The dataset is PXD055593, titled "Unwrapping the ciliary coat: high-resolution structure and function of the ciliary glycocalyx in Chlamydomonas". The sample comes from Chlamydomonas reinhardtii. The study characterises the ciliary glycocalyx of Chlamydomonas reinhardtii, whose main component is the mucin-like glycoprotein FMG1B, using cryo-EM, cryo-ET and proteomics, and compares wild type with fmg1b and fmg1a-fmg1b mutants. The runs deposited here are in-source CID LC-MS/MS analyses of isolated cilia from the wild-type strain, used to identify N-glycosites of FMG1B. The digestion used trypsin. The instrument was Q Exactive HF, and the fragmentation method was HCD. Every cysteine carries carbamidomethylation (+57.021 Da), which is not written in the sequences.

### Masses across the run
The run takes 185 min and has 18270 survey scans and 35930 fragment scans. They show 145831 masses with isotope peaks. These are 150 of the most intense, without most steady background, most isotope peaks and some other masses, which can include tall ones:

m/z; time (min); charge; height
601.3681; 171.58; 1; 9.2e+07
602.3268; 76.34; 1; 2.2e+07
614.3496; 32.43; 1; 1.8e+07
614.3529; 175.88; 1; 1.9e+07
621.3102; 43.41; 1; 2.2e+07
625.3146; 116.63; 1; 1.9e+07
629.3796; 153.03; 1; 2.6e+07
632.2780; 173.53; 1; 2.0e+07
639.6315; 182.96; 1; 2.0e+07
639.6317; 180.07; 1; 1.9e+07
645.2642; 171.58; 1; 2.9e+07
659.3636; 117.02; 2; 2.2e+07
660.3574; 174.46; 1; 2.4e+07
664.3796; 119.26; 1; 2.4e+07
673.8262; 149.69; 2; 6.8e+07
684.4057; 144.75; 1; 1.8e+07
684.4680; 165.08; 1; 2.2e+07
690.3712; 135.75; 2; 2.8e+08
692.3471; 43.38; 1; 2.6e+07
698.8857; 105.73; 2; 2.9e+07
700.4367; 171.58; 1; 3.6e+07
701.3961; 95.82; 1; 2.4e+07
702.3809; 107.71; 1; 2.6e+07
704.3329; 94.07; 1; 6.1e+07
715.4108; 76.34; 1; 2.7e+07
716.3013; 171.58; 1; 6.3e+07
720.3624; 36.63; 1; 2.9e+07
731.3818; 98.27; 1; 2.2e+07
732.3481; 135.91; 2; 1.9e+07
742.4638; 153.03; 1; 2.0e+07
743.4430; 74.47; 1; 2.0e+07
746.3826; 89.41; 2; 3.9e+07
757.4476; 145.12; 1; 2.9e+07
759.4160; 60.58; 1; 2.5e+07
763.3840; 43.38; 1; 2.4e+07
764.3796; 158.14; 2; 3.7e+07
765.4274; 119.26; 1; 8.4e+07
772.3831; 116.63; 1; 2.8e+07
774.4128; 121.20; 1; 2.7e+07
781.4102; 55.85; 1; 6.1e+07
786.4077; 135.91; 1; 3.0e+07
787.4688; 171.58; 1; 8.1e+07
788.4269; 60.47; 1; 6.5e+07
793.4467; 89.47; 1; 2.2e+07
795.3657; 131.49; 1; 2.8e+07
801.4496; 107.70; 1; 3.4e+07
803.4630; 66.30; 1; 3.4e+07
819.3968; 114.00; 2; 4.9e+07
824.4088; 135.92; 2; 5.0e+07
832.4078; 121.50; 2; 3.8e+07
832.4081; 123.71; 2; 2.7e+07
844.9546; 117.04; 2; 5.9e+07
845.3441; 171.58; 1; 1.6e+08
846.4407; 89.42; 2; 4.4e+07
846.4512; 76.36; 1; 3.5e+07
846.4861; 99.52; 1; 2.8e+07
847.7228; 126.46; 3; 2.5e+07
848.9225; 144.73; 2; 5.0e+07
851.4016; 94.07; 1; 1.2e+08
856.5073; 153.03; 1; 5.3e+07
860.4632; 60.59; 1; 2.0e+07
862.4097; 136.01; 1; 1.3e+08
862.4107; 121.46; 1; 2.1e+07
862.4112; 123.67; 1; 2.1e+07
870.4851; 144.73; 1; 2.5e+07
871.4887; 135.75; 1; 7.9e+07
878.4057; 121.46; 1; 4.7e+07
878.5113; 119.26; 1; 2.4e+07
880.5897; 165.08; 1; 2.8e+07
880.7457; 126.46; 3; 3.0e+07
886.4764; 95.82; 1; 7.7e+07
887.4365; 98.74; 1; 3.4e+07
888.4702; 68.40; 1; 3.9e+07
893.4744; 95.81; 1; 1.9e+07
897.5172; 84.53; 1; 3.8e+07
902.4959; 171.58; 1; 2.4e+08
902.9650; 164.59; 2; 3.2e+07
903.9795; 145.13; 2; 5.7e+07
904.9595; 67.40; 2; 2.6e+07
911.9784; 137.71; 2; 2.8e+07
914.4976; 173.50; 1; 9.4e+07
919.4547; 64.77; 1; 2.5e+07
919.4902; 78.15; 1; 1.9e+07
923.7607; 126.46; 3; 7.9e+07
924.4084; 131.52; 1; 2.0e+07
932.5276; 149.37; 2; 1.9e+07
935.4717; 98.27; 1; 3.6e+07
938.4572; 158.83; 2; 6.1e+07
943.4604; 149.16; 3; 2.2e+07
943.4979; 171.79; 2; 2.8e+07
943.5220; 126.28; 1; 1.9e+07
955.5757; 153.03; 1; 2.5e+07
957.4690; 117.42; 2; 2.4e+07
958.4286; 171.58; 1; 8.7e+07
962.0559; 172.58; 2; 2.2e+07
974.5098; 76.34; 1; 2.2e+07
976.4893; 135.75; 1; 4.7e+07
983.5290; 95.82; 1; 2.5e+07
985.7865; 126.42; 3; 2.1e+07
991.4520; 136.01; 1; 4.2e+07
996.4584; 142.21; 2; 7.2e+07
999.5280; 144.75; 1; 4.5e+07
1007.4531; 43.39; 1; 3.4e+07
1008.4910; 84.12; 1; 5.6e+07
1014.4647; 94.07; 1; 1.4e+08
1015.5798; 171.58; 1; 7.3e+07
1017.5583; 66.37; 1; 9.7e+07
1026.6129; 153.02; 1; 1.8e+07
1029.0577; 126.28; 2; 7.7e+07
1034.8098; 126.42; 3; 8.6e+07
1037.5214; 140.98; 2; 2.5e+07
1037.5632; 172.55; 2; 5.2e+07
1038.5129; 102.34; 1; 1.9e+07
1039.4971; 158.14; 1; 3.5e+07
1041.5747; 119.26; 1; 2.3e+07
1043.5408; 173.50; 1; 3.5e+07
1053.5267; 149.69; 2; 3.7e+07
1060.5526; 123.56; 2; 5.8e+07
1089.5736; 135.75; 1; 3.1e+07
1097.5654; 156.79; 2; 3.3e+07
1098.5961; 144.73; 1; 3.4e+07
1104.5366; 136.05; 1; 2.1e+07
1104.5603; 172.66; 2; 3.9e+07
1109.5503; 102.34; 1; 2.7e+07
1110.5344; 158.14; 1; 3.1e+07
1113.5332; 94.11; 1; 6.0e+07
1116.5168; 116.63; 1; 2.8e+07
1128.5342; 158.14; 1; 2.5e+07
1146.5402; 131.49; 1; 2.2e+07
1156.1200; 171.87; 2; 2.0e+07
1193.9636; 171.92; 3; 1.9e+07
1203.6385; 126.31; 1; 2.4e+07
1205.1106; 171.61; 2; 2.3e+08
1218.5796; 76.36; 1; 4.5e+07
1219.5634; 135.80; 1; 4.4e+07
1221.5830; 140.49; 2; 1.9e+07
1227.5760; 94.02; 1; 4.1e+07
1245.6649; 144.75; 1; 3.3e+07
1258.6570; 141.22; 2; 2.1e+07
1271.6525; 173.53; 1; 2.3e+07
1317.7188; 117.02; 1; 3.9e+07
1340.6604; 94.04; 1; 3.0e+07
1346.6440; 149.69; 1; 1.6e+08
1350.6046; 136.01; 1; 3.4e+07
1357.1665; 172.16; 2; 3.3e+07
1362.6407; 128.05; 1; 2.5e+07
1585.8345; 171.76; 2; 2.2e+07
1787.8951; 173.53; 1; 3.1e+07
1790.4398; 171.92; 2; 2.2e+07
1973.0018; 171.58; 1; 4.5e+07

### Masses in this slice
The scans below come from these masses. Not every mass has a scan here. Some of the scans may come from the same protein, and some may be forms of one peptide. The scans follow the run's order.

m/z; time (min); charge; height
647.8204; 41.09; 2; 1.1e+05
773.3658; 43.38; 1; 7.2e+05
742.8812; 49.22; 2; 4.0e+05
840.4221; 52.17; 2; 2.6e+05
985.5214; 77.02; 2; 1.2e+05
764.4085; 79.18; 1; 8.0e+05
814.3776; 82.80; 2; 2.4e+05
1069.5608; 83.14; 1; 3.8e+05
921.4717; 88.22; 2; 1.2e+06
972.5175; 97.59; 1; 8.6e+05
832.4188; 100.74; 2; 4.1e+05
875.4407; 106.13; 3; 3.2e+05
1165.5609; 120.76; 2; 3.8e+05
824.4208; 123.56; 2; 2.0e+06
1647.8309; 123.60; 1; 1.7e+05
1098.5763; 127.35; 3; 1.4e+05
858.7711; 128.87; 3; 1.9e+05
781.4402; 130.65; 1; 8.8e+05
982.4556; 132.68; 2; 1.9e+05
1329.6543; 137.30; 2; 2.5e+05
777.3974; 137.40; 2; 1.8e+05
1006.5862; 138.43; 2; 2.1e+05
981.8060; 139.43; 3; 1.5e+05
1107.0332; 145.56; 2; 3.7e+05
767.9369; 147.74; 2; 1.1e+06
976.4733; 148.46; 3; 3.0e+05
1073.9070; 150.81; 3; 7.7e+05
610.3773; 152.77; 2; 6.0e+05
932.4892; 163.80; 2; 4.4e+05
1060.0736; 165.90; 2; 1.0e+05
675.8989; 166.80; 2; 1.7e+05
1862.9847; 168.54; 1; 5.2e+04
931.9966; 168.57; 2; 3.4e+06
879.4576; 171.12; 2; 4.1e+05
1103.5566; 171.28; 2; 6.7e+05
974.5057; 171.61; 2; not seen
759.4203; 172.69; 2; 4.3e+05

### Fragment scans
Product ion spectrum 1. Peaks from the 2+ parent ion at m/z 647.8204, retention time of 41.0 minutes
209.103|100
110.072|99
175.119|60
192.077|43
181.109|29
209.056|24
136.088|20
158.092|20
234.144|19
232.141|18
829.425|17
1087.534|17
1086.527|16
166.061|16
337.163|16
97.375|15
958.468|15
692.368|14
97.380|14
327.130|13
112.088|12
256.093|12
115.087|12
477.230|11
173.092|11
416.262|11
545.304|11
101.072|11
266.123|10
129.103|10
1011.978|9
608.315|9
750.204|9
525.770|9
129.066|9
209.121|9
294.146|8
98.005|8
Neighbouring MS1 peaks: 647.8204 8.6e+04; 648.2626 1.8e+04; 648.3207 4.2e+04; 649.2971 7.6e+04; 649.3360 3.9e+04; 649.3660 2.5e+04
Candidate sequences:
* AHQEHFEQIR	secure
Assignments:
175.119 → y1
416.262 → y3
545.304 → y4
692.368 → y5
829.425 → y6
958.468 → y7
1086.527 → y8
209.103 → b2
337.163 → b3
158.092 → y1-NH3
181.109 → a2
266.123 → HQ internal
101.072 → Imm-Q
110.072 → Imm-H
112.088 → Imm-R-NH3
1087.534 → y8 isotope

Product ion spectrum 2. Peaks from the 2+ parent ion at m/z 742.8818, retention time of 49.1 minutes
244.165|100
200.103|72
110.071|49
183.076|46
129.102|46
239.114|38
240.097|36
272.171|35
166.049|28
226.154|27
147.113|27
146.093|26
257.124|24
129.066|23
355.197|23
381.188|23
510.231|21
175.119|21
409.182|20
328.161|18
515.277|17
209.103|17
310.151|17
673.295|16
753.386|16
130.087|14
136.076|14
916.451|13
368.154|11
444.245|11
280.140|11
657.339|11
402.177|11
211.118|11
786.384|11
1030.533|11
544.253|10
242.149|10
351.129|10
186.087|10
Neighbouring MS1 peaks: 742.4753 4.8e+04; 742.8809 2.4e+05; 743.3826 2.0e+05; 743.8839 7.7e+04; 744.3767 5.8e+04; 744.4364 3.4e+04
Candidate sequences:
* AQQQLYTHAAEPK	secure
Assignments:
147.113 → y1
244.165 → y2
444.245 → y4
515.277 → y5
753.386 → y7
916.451 → y8
200.103 → b2
328.161 → b3
129.102 → y1-H2O
130.087 → y1-NH3
226.154 → y2-H2O
355.197 → y3-H2O
183.076 → b2-NH3
310.151 → b3-H2O
209.103 → HA internal
211.118 → TH-CO internal
239.114 → TH internal
242.149 → QL internal
257.124 → QQ internal
280.140 → HAA internal
381.188 → THAA internal
402.177 → YTH internal
409.182 → HAAE internal
110.071 → Imm-H
136.076 → Imm-Y

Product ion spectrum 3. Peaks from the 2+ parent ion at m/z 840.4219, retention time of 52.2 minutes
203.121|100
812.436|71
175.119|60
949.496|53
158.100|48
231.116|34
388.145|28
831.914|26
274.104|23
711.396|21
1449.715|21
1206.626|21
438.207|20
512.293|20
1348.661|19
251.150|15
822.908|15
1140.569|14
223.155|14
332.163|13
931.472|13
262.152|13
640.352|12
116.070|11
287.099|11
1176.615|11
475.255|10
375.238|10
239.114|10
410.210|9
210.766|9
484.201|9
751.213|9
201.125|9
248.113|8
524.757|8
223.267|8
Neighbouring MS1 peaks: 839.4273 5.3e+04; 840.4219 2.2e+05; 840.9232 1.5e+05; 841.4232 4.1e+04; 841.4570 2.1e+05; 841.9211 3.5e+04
Candidate sequences:
* MVTGDNIHTAQHISR	secure
Assignments:
175.119 → y1
262.152 → y2
375.238 → y3
512.293 → y4
640.352 → y5
711.396 → y6
812.436 → y7
949.496 → y8
475.255 → y8 2+
1176.615 → y10
1348.661 → y12
1449.715 → y13
231.116 → b2
332.163 → b3
931.472 → y8-H2O
203.121 → a2
831.914 → p-NH3 2+
201.125 → VT internal
223.155 → IH-CO internal
239.114 → HT internal
251.150 → IH internal
274.104 → TGD internal
287.099 → GDN internal
388.145 → TGDN internal
438.207 → HTAQ internal

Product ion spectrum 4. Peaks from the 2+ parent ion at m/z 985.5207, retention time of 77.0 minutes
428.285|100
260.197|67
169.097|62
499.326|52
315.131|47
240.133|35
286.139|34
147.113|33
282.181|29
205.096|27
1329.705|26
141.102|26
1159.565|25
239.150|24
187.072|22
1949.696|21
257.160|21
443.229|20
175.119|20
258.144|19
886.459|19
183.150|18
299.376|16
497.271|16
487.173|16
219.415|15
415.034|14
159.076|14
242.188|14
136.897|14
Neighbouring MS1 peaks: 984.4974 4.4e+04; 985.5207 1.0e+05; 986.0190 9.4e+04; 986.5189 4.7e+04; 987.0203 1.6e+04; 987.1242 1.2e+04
Candidate sequences:
* KQGEVVAVTGDGTNDAPALK	probable
Assignments:
147.113 → y1
260.197 → y2
428.285 → y4
499.326 → y5
886.459 → y9
1159.565 → y12
257.160 → b2
443.229 → b4
242.188 → y2-H2O
239.150 → b2-H2O
240.133 → b2-NH3
141.102 → AP-CO internal
159.076 → TG internal
169.097 → AP internal
187.072 → GE internal
258.144 → VTG internal
282.181 → PAL internal
286.139 → GEV internal
315.131 → QGE internal

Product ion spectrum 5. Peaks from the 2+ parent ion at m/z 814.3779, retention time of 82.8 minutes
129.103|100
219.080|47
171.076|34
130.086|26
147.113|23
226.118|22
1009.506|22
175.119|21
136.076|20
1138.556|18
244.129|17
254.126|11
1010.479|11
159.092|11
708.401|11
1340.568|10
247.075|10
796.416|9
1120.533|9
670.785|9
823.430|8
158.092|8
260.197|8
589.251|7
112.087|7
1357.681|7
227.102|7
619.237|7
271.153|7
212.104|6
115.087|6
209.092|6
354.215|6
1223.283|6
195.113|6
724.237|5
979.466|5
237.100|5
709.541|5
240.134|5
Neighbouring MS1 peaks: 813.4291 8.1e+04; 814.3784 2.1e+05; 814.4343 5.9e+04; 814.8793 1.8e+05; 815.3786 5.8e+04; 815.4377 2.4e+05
Candidate sequences:
* DMDKEWDREYLK	secure
Assignments:
147.113 → y1
260.197 → y2
708.401 → y5
823.430 → y6
1009.506 → y7
1138.556 → y8
247.075 → b2
619.237 → b5
129.103 → y1-H2O
130.086 → y1-NH3
1120.533 → y8-H2O
219.080 → a2
112.087 → Imm-R-NH3
136.076 → Imm-Y
159.092 → Imm-W

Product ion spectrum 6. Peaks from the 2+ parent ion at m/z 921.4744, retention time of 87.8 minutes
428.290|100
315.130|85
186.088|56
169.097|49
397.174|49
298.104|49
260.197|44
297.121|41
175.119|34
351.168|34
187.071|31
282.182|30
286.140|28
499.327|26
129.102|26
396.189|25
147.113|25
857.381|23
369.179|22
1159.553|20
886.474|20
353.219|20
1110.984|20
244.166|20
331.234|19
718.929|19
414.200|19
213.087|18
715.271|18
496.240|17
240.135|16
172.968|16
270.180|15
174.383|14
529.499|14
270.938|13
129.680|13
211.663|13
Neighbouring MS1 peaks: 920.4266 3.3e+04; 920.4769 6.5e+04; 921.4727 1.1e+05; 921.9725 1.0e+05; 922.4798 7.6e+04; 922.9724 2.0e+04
Against scan 4, the neutral mass is about 128.09 Da lighter. The peaks in common include that scan's y1, y2, y4, y5, y9 and y12. Shifted by that mass: that scan's b4 to 315.130 (b3 here).
Candidate sequences:
* QGEVVAVTGDGTNDAPALK	secure
Assignments:
147.113 → y1
260.197 → y2
331.234 → y3
428.290 → y4
499.327 → y5
886.474 → y9
1159.553 → y12
186.088 → b2
315.130 → b3
414.200 → b4
129.102 → y1-H2O
297.121 → b3-H2O
298.104 → b3-NH3
396.189 → b4-H2O
397.174 → b4-NH3
496.240 → b5-NH3
169.097 → AP internal
187.071 → GE internal
240.135 → APA internal
270.180 → VVA internal
282.182 → PAL internal
286.140 → GEV internal
353.219 → APAL internal

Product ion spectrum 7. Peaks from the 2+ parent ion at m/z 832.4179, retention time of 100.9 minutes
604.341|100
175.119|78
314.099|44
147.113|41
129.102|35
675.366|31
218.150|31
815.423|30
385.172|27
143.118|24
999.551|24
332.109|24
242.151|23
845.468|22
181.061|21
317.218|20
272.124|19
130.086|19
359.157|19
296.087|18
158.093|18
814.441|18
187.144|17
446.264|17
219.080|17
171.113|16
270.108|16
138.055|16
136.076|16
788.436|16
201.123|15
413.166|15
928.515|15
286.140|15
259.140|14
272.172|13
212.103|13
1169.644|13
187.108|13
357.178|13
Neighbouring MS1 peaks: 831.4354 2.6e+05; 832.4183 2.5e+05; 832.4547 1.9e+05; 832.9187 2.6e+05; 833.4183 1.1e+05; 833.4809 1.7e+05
Candidate sequences:
* ESDVGLAM[Oxidation]GIAGTEVAK	secure
Assignments:
147.113 → y1
218.150 → y2
317.218 → y3
446.264 → y4
675.366 → y7
845.468 → y9
332.109 → b3
129.102 → y1-H2O
130.086 → y1-NH3
201.123 → y2-NH3
928.515 → y10-CH4SO
999.551 → y11-CH4SO
1169.644 → y13-CH4SO
314.099 → b3-H2O
413.166 → b4-H2O
143.118 → GL-CO internal
171.113 → GL internal
219.080 → AM[Oxidation] internal
242.151 → GLA internal
272.124 → DVG internal
359.157 → SDVG internal

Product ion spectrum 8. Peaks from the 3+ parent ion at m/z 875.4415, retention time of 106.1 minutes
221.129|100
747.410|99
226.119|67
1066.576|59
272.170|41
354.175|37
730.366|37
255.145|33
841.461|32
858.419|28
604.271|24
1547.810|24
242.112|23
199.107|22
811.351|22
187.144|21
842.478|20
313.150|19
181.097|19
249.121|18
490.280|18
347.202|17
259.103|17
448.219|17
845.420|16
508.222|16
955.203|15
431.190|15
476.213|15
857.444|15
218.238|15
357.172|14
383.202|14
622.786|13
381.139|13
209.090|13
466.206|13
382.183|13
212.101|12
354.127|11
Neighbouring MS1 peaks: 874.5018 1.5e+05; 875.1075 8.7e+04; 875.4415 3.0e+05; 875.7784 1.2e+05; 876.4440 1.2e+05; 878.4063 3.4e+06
Candidate sequences:
* TFSGNPTISGNPQQQPQPFHITAR at M+1	favoured
* TFSGN[Deamidated]PTISGNPQQQPQPFHITAR	outside chance
* TFSGNPTISGN[Deamidated]PQQQPQPFHITAR	outside chance
A deamidated peptide is hard to tell from a heavier isotope of the unmodified one.
Assignments for the first candidate:
347.202 → y3
841.461 → y7
1066.576 → y9
1547.810 → y13
249.121 → b2
604.271 → b6
221.129 → a2
259.103 → SGN internal
313.150 → NPT internal
354.175 → PQQ internal
382.183 → PFH internal

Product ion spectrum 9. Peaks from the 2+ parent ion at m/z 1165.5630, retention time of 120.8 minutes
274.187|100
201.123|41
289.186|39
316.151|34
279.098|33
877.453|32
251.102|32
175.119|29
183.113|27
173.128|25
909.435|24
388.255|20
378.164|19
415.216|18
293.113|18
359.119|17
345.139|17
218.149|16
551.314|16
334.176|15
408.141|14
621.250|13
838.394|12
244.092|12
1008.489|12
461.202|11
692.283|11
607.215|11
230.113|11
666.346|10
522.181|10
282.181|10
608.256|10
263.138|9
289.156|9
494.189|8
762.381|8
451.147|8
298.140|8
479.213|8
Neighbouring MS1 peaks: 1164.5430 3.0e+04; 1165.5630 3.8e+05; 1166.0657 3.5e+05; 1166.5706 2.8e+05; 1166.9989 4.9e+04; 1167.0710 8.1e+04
Candidate sequences:
* VTVDYETQDLSAVAGDDYVAAK	probable
Assignments:
218.149 → y2
289.186 → y3
388.255 → y4
551.314 → y5
666.346 → y6
838.394 → y8
909.435 → y9
1008.489 → y10
201.123 → b2
415.216 → b4
183.113 → b2-H2O
282.181 → b3-H2O
173.128 → a2
244.092 → AGD internal
298.140 → TVD-H2O internal
316.151 → TVD internal
334.176 → YVA internal
345.139 → TQD internal
359.119 → AGDD internal
378.164 → VDY internal
408.141 → DYE internal
451.147 → GDDY internal
479.213 → TVDY internal

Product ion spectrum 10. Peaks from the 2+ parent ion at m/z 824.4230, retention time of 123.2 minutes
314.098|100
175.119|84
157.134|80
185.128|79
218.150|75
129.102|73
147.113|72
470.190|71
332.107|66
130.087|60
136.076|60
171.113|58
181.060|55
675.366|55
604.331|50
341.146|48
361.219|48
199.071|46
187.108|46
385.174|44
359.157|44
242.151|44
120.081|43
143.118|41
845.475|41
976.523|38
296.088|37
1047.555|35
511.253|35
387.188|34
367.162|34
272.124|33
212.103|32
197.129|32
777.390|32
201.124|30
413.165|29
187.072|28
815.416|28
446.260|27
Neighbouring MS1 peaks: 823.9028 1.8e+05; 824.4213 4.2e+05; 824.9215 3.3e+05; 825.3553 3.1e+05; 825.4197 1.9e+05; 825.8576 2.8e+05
Relative to scan 7, the neutral mass is about 15.99 Da lighter. Recurring here: scan 7's b3, y1, y2, y4, y7 and y9.
Candidate sequences:
* ESDVGLAMGIAGTEVAK	secure
Assignments:
147.113 → y1
218.150 → y2
446.260 → y4
604.331 → y6
675.366 → y7
845.475 → y9
976.523 → y10
1047.555 → y11
332.107 → b3
129.102 → y1-H2O
130.087 → y1-NH3
201.124 → y2-NH3
199.071 → b2-H2O
314.098 → b3-H2O
413.165 → b4-H2O
470.190 → b5-H2O
815.416 → p-H2O 2+
143.118 → GL-CO internal
157.134 → LA-CO internal
171.113 → GL internal
185.128 → LA internal
242.151 → GLA internal
272.124 → DVG internal
359.157 → SDVG internal
387.188 → GTEV internal

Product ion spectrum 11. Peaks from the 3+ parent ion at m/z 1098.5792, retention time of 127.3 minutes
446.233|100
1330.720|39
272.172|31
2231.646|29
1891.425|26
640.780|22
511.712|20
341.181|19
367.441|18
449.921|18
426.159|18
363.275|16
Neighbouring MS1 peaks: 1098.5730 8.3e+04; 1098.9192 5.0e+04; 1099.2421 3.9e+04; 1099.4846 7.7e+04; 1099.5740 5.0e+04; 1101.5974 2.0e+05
Candidate sequences:
* LRHSSYFRVSPAPGPDEVNWSALWLRPR	uncertain
Assignments:
272.172 → y2
446.233 → b7 2+
1330.720 → b11

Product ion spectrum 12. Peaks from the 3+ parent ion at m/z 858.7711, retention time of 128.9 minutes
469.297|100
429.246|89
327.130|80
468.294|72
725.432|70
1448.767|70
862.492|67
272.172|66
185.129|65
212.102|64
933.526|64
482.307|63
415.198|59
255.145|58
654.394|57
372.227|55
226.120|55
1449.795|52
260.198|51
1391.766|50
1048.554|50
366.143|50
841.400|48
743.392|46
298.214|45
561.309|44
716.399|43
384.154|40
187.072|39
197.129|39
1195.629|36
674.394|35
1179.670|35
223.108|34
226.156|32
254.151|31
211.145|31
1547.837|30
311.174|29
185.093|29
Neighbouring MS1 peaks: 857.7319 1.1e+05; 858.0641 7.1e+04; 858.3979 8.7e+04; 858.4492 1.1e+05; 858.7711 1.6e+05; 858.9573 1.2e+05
Candidate sequences:
* GPGGDVGEEAGVVGPVFDAHATAPLPR at M+2	secure
Assignments:
272.172 → y2
482.307 → y4
654.394 → y6
725.432 → y7
862.492 → y8
933.526 → y9
1048.554 → y10
1195.629 → y11
1448.767 → y14
1547.837 → y15
212.102 → b3
384.154 → b5
255.145 → y2-NH3
366.143 → b5-H2O
187.072 → GE internal
197.129 → PV internal
211.145 → PL internal
254.151 → VGP internal
327.130 → PGGD internal

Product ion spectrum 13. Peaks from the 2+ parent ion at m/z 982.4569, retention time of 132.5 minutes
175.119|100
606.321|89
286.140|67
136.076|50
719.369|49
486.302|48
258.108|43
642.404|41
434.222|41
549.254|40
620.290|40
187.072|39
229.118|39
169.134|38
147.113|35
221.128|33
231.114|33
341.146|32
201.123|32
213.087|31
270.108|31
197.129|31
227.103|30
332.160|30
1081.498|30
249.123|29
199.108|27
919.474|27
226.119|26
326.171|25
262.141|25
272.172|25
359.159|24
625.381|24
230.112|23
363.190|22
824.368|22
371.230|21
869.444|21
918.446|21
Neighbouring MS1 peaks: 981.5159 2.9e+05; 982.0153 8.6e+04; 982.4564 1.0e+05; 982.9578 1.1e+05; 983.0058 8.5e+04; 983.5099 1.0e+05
Candidate sequences:
* AGETFTLYGAEGFADATDK	secure
Assignments:
147.113 → y1
262.141 → y2
363.190 → y3
434.222 → y4
549.254 → y5
620.290 → y6
824.368 → y8
1081.498 → y11
258.108 → b3
359.159 → b4
341.146 → b4-H2O
230.112 → a3
136.076 → Imm-Y

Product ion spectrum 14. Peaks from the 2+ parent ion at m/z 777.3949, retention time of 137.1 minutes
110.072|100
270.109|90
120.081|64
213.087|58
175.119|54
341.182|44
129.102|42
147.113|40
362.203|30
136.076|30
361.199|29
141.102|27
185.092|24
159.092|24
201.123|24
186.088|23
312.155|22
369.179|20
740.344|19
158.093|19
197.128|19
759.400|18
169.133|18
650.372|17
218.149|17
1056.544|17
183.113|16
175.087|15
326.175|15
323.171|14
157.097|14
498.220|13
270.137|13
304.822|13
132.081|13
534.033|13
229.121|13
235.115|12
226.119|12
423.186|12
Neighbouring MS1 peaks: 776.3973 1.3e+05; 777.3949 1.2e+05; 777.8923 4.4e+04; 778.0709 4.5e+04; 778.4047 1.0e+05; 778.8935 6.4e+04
Candidate sequences:
* PDGVEPVDVEAEVAK	probable
Assignments:
147.113 → y1
218.149 → y2
1056.544 → y10
213.087 → b2
270.109 → b3
369.179 → b4
498.220 → b5
129.102 → y1-H2O
201.123 → y2-NH3
185.092 → a2
341.182 → a4
312.155 → PVD internal

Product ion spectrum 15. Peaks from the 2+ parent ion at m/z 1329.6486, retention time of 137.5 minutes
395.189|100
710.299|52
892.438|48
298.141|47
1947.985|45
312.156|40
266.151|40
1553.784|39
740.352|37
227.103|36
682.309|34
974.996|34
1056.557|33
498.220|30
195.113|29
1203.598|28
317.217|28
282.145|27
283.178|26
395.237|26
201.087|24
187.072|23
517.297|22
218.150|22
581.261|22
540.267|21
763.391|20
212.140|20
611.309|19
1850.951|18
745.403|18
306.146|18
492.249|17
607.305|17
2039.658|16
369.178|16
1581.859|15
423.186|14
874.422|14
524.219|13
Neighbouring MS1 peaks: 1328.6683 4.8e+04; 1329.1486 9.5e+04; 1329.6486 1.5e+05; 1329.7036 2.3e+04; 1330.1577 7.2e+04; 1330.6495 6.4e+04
Candidate sequences:
* GEEPPAEPPSLPDGVEPVDVEAEVAK at M+1	probable
Assignments:
218.150 → y2
317.217 → y3
517.297 → y5
745.403 → y7
1056.557 → y10
1553.784 → y15
1850.951 → y18
1947.985 → y19
187.072 → b2
581.261 → b6
710.299 → b7
682.309 → a7
266.151 → PPA internal
282.145 → PPS internal
298.141 → PAE internal
312.156 → PVD internal
369.178 → PDGV internal
492.249 → PPAEP internal
498.220 → PDGVE internal
540.267 → PVDVE internal
607.305 → PPSLPD internal

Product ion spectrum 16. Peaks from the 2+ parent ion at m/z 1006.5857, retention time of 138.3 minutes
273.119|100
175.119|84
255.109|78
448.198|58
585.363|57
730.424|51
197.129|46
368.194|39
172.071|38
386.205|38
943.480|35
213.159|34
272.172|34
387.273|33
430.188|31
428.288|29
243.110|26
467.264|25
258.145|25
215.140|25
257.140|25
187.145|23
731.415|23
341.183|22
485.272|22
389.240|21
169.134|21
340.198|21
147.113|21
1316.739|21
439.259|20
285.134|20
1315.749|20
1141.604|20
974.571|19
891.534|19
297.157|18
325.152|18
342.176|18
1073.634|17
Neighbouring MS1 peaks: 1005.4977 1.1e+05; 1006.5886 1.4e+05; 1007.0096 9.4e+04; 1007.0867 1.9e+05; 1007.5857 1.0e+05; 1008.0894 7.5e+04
Candidate sequences:
* GNTLVLVNGAVGGFKPVIEK	secure
Assignments:
147.113 → y1
389.240 → y3
585.363 → y5
974.571 → y9
1073.634 → y10
1315.749 → y13
172.071 → b2
273.119 → b3
386.205 → b4
485.272 → b5
258.145 → y2-H2O
255.109 → b3-H2O
368.194 → b4-H2O
467.264 → b5-H2O
169.134 → PV-CO internal
187.145 → TL-CO internal
197.129 → PV internal
213.159 → LV internal
215.140 → TL internal
243.110 → NGA internal
342.176 → VNGA internal

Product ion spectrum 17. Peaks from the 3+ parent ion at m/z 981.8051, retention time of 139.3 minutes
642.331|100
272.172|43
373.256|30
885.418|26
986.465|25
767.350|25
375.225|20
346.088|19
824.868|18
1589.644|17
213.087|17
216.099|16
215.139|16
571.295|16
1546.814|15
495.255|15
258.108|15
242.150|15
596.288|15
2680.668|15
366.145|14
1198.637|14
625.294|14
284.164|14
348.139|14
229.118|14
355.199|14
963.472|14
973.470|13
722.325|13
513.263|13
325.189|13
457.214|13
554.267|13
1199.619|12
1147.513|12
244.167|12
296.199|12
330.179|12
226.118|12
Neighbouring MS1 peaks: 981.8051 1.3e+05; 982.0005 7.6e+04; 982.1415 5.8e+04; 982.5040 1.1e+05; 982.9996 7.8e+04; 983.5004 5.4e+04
Candidate sequences:
* IIDDDM[Oxidation]TEPDVHFSIVLTGADAPNGAGR at M+1	uncertain
Assignments:
571.295 → y6
642.331 → y7
885.418 → y10
986.465 → y11
457.214 → y5-NH3
554.267 → y6-NH3
258.108 → ADA internal
346.088 → DDD internal
596.288 → PDVHF internal

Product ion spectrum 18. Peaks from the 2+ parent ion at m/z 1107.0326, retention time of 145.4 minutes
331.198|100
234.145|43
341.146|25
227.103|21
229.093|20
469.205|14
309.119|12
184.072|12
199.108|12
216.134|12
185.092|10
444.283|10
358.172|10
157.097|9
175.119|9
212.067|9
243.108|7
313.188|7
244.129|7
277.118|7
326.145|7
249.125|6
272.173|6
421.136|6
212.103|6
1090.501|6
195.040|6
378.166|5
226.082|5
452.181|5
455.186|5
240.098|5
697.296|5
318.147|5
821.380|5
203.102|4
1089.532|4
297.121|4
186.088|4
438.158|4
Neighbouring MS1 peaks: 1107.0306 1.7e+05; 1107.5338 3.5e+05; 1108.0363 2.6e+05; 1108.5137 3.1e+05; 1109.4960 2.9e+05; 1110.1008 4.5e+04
Candidate sequences:
* NNPENQQGLFSTFEYIPSK	probable
Assignments:
234.145 → y2
331.198 → y3
444.283 → y4
229.093 → b2
326.145 → b3
455.186 → b4
697.296 → b6
216.134 → y2-H2O
313.188 → y3-H2O
212.067 → b2-NH3
309.119 → b3-NH3
438.158 → b4-NH3
157.097 → PS-CO internal
185.092 → PS internal
186.088 → QG internal
199.108 → PE-CO internal
212.103 → NP internal
227.103 → PE internal
243.108 → NQ internal
249.125 → TF internal
277.118 → FE internal
341.146 → NPE internal
378.166 → TFE internal
469.205 → PENQ internal

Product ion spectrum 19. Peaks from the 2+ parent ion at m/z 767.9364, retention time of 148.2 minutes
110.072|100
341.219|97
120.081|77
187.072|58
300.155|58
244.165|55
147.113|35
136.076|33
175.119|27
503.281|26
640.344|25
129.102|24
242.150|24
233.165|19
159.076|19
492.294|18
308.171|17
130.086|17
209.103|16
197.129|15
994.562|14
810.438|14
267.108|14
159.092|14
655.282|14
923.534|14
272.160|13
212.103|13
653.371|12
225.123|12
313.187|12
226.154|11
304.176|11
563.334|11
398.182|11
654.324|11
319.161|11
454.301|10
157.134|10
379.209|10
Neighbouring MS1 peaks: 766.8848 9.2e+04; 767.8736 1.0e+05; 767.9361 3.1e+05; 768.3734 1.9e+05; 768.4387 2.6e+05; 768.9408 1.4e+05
Candidate sequences:
* DAIIQALAVHALGDK	secure
Assignments:
147.113 → y1
319.161 → y3
503.281 → y5
640.344 → y6
810.438 → y8
923.534 → y9
994.562 → y10
187.072 → b2
300.155 → b3
129.102 → y1-H2O
130.086 → y1-NH3
159.076 → a2
272.160 → a3
209.103 → HA internal
242.150 → IQ internal
308.171 → AVH internal
313.187 → IQA internal
379.209 → AVHA internal
110.072 → Imm-H

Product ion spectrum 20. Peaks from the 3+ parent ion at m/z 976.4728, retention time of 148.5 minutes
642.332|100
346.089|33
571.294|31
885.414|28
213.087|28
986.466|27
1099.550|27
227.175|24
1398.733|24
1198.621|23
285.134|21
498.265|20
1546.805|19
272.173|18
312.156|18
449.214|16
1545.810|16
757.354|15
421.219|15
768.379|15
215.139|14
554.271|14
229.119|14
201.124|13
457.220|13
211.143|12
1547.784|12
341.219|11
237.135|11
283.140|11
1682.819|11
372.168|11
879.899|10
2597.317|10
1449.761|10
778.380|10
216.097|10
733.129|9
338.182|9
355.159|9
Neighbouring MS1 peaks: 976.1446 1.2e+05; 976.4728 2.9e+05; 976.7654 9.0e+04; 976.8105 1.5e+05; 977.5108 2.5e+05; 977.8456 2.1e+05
Candidate sequences:
* IIDDDMTEPDVHFSIVLTGADAPNGAGR at M+1	probable
Assignments:
571.294 → y6
642.332 → y7
757.354 → y8
885.414 → y10
986.466 → y11
1099.550 → y12
1198.621 → y13
1398.733 → y15
1545.810 → y16
227.175 → b2
457.220 → y5-NH3
554.271 → y6-NH3
201.124 → SI internal
213.087 → PD internal
215.139 → LT internal
229.119 → ID internal
237.135 → VH internal
283.140 → APN internal
285.134 → HF internal
312.156 → PDV internal
346.089 → DDD internal
355.159 → ADAP internal
372.168 → HFS internal
449.214 → PDVH internal
1546.805 → y16 isotope

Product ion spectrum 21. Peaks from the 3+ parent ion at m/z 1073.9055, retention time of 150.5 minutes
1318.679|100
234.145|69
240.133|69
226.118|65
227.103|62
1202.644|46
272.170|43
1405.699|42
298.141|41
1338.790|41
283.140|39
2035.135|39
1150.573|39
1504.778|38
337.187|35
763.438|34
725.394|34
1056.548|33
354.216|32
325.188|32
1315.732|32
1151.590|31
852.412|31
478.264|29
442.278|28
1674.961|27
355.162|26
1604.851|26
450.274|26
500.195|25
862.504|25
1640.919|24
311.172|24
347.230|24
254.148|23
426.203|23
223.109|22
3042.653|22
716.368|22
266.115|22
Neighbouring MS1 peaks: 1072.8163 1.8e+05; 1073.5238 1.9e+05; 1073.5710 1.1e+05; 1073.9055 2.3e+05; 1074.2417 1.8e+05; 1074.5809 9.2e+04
Candidate sequences:
* SDPEAPAALPPPSVTAIVVSPAPEQAPGEAPVR at M+2	probable
Assignments:
442.278 → y4
725.394 → y7
1150.573 → y11
1318.679 → y13
1405.699 → y14
1504.778 → y15
500.195 → b5
852.412 → b9
354.216 → y3-NH3
226.118 → APG internal
240.133 → APA internal
298.141 → PEA internal
311.172 → APAA internal
355.162 → PEQ internal
450.274 → PAALP internal
478.264 → PPPSV internal

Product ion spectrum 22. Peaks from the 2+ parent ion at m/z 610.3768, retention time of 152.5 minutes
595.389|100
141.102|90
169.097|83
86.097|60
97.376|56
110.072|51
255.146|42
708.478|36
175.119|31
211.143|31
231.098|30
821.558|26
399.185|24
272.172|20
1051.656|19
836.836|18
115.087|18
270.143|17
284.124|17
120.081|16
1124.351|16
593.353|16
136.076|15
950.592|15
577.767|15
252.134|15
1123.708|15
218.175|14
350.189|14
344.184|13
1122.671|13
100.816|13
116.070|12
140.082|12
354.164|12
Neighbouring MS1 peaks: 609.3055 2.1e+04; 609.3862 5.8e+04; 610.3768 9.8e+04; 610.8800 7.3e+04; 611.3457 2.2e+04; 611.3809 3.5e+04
Candidate sequences:
* PATELIPLLPR	secure
Assignments:
175.119 → y1
272.172 → y2
595.389 → y5
708.478 → y6
821.558 → y7
950.592 → y8
1051.656 → y9
1122.671 → y10
169.097 → b2
270.143 → b3
399.185 → b4
255.146 → y2-NH3
252.134 → b3-H2O
141.102 → a2
211.143 → IP internal
231.098 → TE internal
86.097 → Imm-L/I

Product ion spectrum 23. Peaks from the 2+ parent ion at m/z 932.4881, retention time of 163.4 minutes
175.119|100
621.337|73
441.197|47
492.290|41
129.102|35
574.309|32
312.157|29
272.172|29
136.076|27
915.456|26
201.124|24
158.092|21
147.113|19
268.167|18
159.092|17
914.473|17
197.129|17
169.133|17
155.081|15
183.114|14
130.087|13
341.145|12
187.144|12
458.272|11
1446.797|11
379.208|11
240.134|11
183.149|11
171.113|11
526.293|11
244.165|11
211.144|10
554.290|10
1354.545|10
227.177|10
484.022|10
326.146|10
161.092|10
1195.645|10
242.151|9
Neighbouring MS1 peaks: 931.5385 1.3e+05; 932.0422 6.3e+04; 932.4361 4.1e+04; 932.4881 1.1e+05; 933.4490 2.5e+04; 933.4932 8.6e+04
Candidate sequences: unknown

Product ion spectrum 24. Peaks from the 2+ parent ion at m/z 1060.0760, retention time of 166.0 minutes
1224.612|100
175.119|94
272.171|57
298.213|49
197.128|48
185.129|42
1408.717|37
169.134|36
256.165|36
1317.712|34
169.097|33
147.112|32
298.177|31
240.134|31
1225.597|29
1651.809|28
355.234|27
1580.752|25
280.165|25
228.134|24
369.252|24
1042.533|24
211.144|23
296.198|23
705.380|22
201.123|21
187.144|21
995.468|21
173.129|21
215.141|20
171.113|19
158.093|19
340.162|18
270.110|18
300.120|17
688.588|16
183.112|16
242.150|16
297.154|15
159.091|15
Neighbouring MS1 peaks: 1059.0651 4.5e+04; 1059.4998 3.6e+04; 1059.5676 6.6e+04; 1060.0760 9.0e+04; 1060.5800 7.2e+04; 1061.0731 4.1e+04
Candidate sequences:
* LALAVAGDALPGNAYLSFAER	probable
Assignments:
175.119 → y1
1224.612 → y11
1408.717 → y13
1580.752 → y15
1651.809 → y16
185.129 → b2
298.213 → b3
369.252 → b4
158.093 → y1-NH3
228.134 → VAG internal
242.150 → AVA internal
256.165 → ALA internal
340.162 → PGNA internal
355.234 → ALAV internal

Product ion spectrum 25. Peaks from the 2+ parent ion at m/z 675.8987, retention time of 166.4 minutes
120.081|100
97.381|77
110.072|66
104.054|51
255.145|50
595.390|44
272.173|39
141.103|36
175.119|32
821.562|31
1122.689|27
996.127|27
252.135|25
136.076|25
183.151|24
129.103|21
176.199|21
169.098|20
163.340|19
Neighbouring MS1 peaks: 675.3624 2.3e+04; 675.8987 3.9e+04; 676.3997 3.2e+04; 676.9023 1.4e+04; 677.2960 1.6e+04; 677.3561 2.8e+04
Compared with scan 22, this peptide measures about 131.04 Da heavier. Recurring here: scan 22's y1, y2, y5, y7 and y10.
Candidate sequences:
* MPATELIPLLPR	probable
Assignments:
175.119 → y1
272.173 → y2
595.390 → y5
821.562 → y7
1122.689 → y10
255.145 → y2-NH3
104.054 → Imm-M

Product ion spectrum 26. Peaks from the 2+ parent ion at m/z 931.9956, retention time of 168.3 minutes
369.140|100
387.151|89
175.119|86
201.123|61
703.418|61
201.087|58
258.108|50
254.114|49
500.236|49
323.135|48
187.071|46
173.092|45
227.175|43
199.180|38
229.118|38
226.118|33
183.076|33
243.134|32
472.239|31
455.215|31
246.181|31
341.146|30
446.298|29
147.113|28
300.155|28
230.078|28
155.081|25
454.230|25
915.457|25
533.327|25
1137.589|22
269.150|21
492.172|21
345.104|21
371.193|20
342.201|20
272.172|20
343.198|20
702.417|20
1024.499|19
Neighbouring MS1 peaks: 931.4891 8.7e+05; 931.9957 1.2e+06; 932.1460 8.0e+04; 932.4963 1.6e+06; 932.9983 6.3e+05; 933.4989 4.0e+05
Candidate sequences:
* EAADIIILDDNFSSIVK	secure
Assignments:
147.113 → y1
246.181 → y2
446.298 → y4
533.327 → y5
1024.499 → y9
1137.589 → y10
201.087 → b2
387.151 → b4
500.236 → b5
183.076 → b2-H2O
254.114 → b3-H2O
369.140 → b4-H2O
173.092 → a2
472.239 → a5
258.108 → AAD internal
300.155 → ADI internal
342.201 → DII internal
345.104 → DDN internal
371.193 → AADI internal
492.172 → DDNF internal

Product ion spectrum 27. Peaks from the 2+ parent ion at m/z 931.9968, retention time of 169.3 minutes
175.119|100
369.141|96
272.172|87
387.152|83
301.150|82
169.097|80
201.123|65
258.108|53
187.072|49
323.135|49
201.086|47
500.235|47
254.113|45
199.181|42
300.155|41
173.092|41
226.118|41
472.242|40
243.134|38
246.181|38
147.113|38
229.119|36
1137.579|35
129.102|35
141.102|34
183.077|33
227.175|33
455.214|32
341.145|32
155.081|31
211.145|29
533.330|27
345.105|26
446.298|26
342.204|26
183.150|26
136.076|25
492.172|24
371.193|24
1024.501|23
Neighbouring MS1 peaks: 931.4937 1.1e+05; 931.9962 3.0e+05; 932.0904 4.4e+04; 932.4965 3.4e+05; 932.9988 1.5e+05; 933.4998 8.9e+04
The same precursor as scan 26. The peaks in common include scan 26's b4, b5, y1, y2, y4, y5, y9 and y10.
Candidate sequences:
* EAADIIILDDNFSSIVK	secure
Assignments:
147.113 → y1
246.181 → y2
446.298 → y4
533.330 → y5
1024.501 → y9
1137.579 → y10
201.086 → b2
387.152 → b4
500.235 → b5
129.102 → y1-H2O
183.077 → b2-H2O
254.113 → b3-H2O
369.141 → b4-H2O
173.092 → a2
472.242 → a5
258.108 → AAD internal
300.155 → ADI internal
342.204 → DII internal
345.105 → DDN internal
371.193 → AADI internal
492.172 → DDNF internal

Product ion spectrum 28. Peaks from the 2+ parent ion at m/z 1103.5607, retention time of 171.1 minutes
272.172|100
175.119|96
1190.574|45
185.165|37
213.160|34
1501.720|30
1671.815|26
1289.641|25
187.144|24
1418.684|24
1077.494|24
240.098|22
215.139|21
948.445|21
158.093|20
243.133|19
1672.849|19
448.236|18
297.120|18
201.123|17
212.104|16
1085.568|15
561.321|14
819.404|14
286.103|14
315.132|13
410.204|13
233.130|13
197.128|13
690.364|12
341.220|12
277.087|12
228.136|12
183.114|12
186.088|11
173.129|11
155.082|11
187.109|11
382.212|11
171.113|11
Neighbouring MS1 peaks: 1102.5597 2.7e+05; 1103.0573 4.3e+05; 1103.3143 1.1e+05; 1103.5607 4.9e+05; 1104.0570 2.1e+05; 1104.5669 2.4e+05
Candidate sequences:
* VLEQGLM[Oxidation]EVLEEEELAAMR at M+1	probable
Assignments:
175.119 → y1
448.236 → y4
561.321 → y5
690.364 → y6
819.404 → y7
948.445 → y8
1077.494 → y9
1190.574 → y10
1289.641 → y11
1418.684 → y12
213.160 → b2
158.093 → y1-NH3
1501.720 → y13-CH4SO
185.165 → a2
171.113 → GL internal
186.088 → QG internal
215.139 → LE-CO internal
243.133 → LE internal
277.087 → M[Oxidation]E internal
297.120 → EQG-H2O internal
315.132 → EQG internal

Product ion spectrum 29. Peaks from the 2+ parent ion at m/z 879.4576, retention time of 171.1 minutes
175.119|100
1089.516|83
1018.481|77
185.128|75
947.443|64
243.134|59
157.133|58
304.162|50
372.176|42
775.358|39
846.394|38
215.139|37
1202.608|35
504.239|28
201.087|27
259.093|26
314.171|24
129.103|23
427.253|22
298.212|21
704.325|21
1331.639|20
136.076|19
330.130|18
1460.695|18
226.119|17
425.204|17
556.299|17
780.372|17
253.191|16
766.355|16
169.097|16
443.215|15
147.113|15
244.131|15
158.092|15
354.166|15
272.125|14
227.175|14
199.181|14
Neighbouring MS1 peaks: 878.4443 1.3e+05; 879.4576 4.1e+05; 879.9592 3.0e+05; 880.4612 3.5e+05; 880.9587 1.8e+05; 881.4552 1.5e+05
Candidate sequences:
* ALLEELAATAAAEAEER	secure
Assignments:
175.119 → y1
304.162 → y2
504.239 → y4
704.325 → y6
775.358 → y7
846.394 → y8
947.443 → y9
1018.481 → y10
1089.516 → y11
1202.608 → y12
1331.639 → y13
1460.695 → y14
185.128 → b2
298.212 → b3
427.253 → b4
556.299 → b5
158.092 → y1-NH3
157.133 → a2
199.181 → LL-CO internal
201.087 → AE internal
215.139 → LE-CO internal
226.119 → AAT-H2O internal
227.175 → LL internal
243.134 → LE internal
244.131 → AAT internal
259.093 → EE internal
272.125 → AAE internal
314.171 → ELA internal
330.130 → EAE internal
354.166 → LEE-H2O internal
372.176 → LEE internal
443.215 → EELA internal

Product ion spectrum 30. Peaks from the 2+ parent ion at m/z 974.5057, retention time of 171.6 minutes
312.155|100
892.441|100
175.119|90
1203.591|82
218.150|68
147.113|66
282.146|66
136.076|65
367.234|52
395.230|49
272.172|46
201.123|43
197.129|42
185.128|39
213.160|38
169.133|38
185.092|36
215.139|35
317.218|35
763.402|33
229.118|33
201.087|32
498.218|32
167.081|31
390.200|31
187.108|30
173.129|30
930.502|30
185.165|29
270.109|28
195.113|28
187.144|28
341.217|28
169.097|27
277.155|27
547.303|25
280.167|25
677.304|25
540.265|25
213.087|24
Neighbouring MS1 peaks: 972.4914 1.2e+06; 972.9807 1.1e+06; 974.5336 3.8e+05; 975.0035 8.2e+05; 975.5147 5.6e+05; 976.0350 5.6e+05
Relative to scan 14, the neutral mass is about 394.22 Da heavier. The peaks in common include scan 14's y1 and y2. Shifted by that mass: scan 14's b4 to 763.402 (b8 here), b5 to 892.441 (b9 here).
Candidate sequences:
* PPSLPDGVEPVDVEAEVAK	secure
Assignments:
147.113 → y1
218.150 → y2
317.218 → y3
195.113 → b2
282.146 → b3
395.230 → b4
763.402 → b8
892.441 → b9
1203.591 → b12
201.123 → y2-NH3
367.234 → a4
270.109 → PDG internal
312.155 → PVD internal
498.218 → PDGVE internal
540.265 → PVDVE internal

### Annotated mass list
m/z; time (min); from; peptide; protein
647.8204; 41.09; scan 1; AHQEHFEQIR; RSP3
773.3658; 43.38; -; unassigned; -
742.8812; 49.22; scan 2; AQQQLYTHAAEPK; RSP3
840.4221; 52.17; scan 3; MVTGDNIHTAQHISR; Calcium-transporting ATPase (A0A2K3E3U6)
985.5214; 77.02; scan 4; KQGEVVAVTGDGTNDAPALK; Calcium-transporting ATPase (A0A2K3E3U6)
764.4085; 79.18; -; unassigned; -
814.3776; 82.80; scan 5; DMDKEWDREYLK; Calcium-transporting ATPase (A0A2K3E3U6)
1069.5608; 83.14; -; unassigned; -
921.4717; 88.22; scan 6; QGEVVAVTGDGTNDAPALK; Calcium-transporting ATPase (A0A2K3E3U6)
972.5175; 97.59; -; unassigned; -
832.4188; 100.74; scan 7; ESDVGLAM[Oxidation]GIAGTEVAK; Calcium-transporting ATPase (A0A2K3E3U6)
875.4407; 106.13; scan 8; TFSGNPTISGNPQQQPQPFHITAR at M+1 (uncertain); Calcium-transporting ATPase (A0A2K3E3U6)
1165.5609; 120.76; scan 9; VTVDYETQDLSAVAGDDYVAAK; Calx-beta domain-containing protein (A0A2K3D8M1)
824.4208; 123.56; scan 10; ESDVGLAMGIAGTEVAK; Calcium-transporting ATPase (A0A2K3E3U6)
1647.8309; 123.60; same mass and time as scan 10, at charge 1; ESDVGLAMGIAGTEVAK; Calcium-transporting ATPase (A0A2K3E3U6)
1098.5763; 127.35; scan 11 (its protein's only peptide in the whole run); LRHSSYFRVSPAPGPDEVNWSALWLRPR (uncertain); ERD4-related membrane protein (A0A2K3D4W0), if the peptide is right (rests on one peptide)
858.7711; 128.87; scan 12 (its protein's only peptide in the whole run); GPGGDVGEEAGVVGPVFDAHATAPLPR at M+2; Uncharacterized protein (A0A2K3E2A8) (rests on one peptide)
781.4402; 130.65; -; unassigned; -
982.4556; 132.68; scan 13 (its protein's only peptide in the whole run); AGETFTLYGAEGFADATDK; Ion transport domain-containing protein (A0A2K3DEN8) (rests on one peptide)
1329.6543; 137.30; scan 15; GEEPPAEPPSLPDGVEPVDVEAEVAK at M+1; RSP3
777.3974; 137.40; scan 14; PDGVEPVDVEAEVAK; RSP3
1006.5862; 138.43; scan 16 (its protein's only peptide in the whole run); GNTLVLVNGAVGGFKPVIEK; Uncharacterized protein (A8I1E4) (rests on one peptide)
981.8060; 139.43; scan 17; IIDDDM[Oxidation]TEPDVHFSIVLTGADAPNGAGR at M+1 (uncertain); Calx-beta domain-containing protein (A0A2K3D8M1), if the peptide is right
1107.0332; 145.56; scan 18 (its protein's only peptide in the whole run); NNPENQQGLFSTFEYIPSK; Uncharacterized protein (A0A2K3DVV8) (rests on one peptide)
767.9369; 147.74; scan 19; DAIIQALAVHALGDK; RSP3
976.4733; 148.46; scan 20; IIDDDMTEPDVHFSIVLTGADAPNGAGR at M+1; Calx-beta domain-containing protein (A0A2K3D8M1)
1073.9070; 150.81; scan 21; SDPEAPAALPPPSVTAIVVSPAPEQAPGEAPVR at M+2; Calx-beta domain-containing protein (A0A2K3D8M1)
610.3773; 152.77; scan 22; PATELIPLLPR; Calcium-transporting ATPase (A0A2K3E3U6)
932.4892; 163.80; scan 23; unassigned; -
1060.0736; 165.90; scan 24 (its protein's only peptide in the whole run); LALAVAGDALPGNAYLSFAER; Uncharacterized protein (A0A2K3E2A8) (rests on one peptide)
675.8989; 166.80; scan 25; MPATELIPLLPR; Calcium-transporting ATPase (A0A2K3E3U6)
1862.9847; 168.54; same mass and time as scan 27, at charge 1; EAADIIILDDNFSSIVK; Calcium-transporting ATPase (A0A2K3E3U6)
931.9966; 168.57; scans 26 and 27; EAADIIILDDNFSSIVK; Calcium-transporting ATPase (A0A2K3E3U6)
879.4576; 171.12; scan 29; ALLEELAATAAAEAEER; RSP3
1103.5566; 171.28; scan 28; VLEQGLM[Oxidation]EVLEEEELAAMR at M+1; RSP3
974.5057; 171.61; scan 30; PPSLPDGVEPVDVEAEVAK; RSP3
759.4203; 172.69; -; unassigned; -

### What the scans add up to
- Scans 1, 2, 14, 15, 19, 28, 29 and 30: 8 peptides of Flagellar radial spoke protein 3 (RSP3, P12759). These scans cover residues 6-18, 169-197, 415-457 and 488-502 of its 516 residues.
- Scans 3, 4, 5, 6, 7, 8, 10, 22, 25, 26 and 27: 9 peptides of Calcium-transporting ATPase (CHLRE_02g145100v5, A0A2K3E3U6). These scans cover residues 607-621, 641-652, 673-726, 938-949 and 1117-1140 of its 1184 residues.
- Scans 9, 20 and 21: 3 peptides of Calx-beta domain-containing protein (CHLRE_11g479600v5, A0A2K3D8M1). These scans cover residues 205-237, 368-395 and 449-470 of its 796 residues. Scan 17 may belong here too.
- Scans 12 and 24: 2 peptides of Uncharacterized protein (CHLRE_02g100950v5, A0A2K3E2A8). These scans cover residues 2177-2197 and 3298-3324 of its 5750 residues.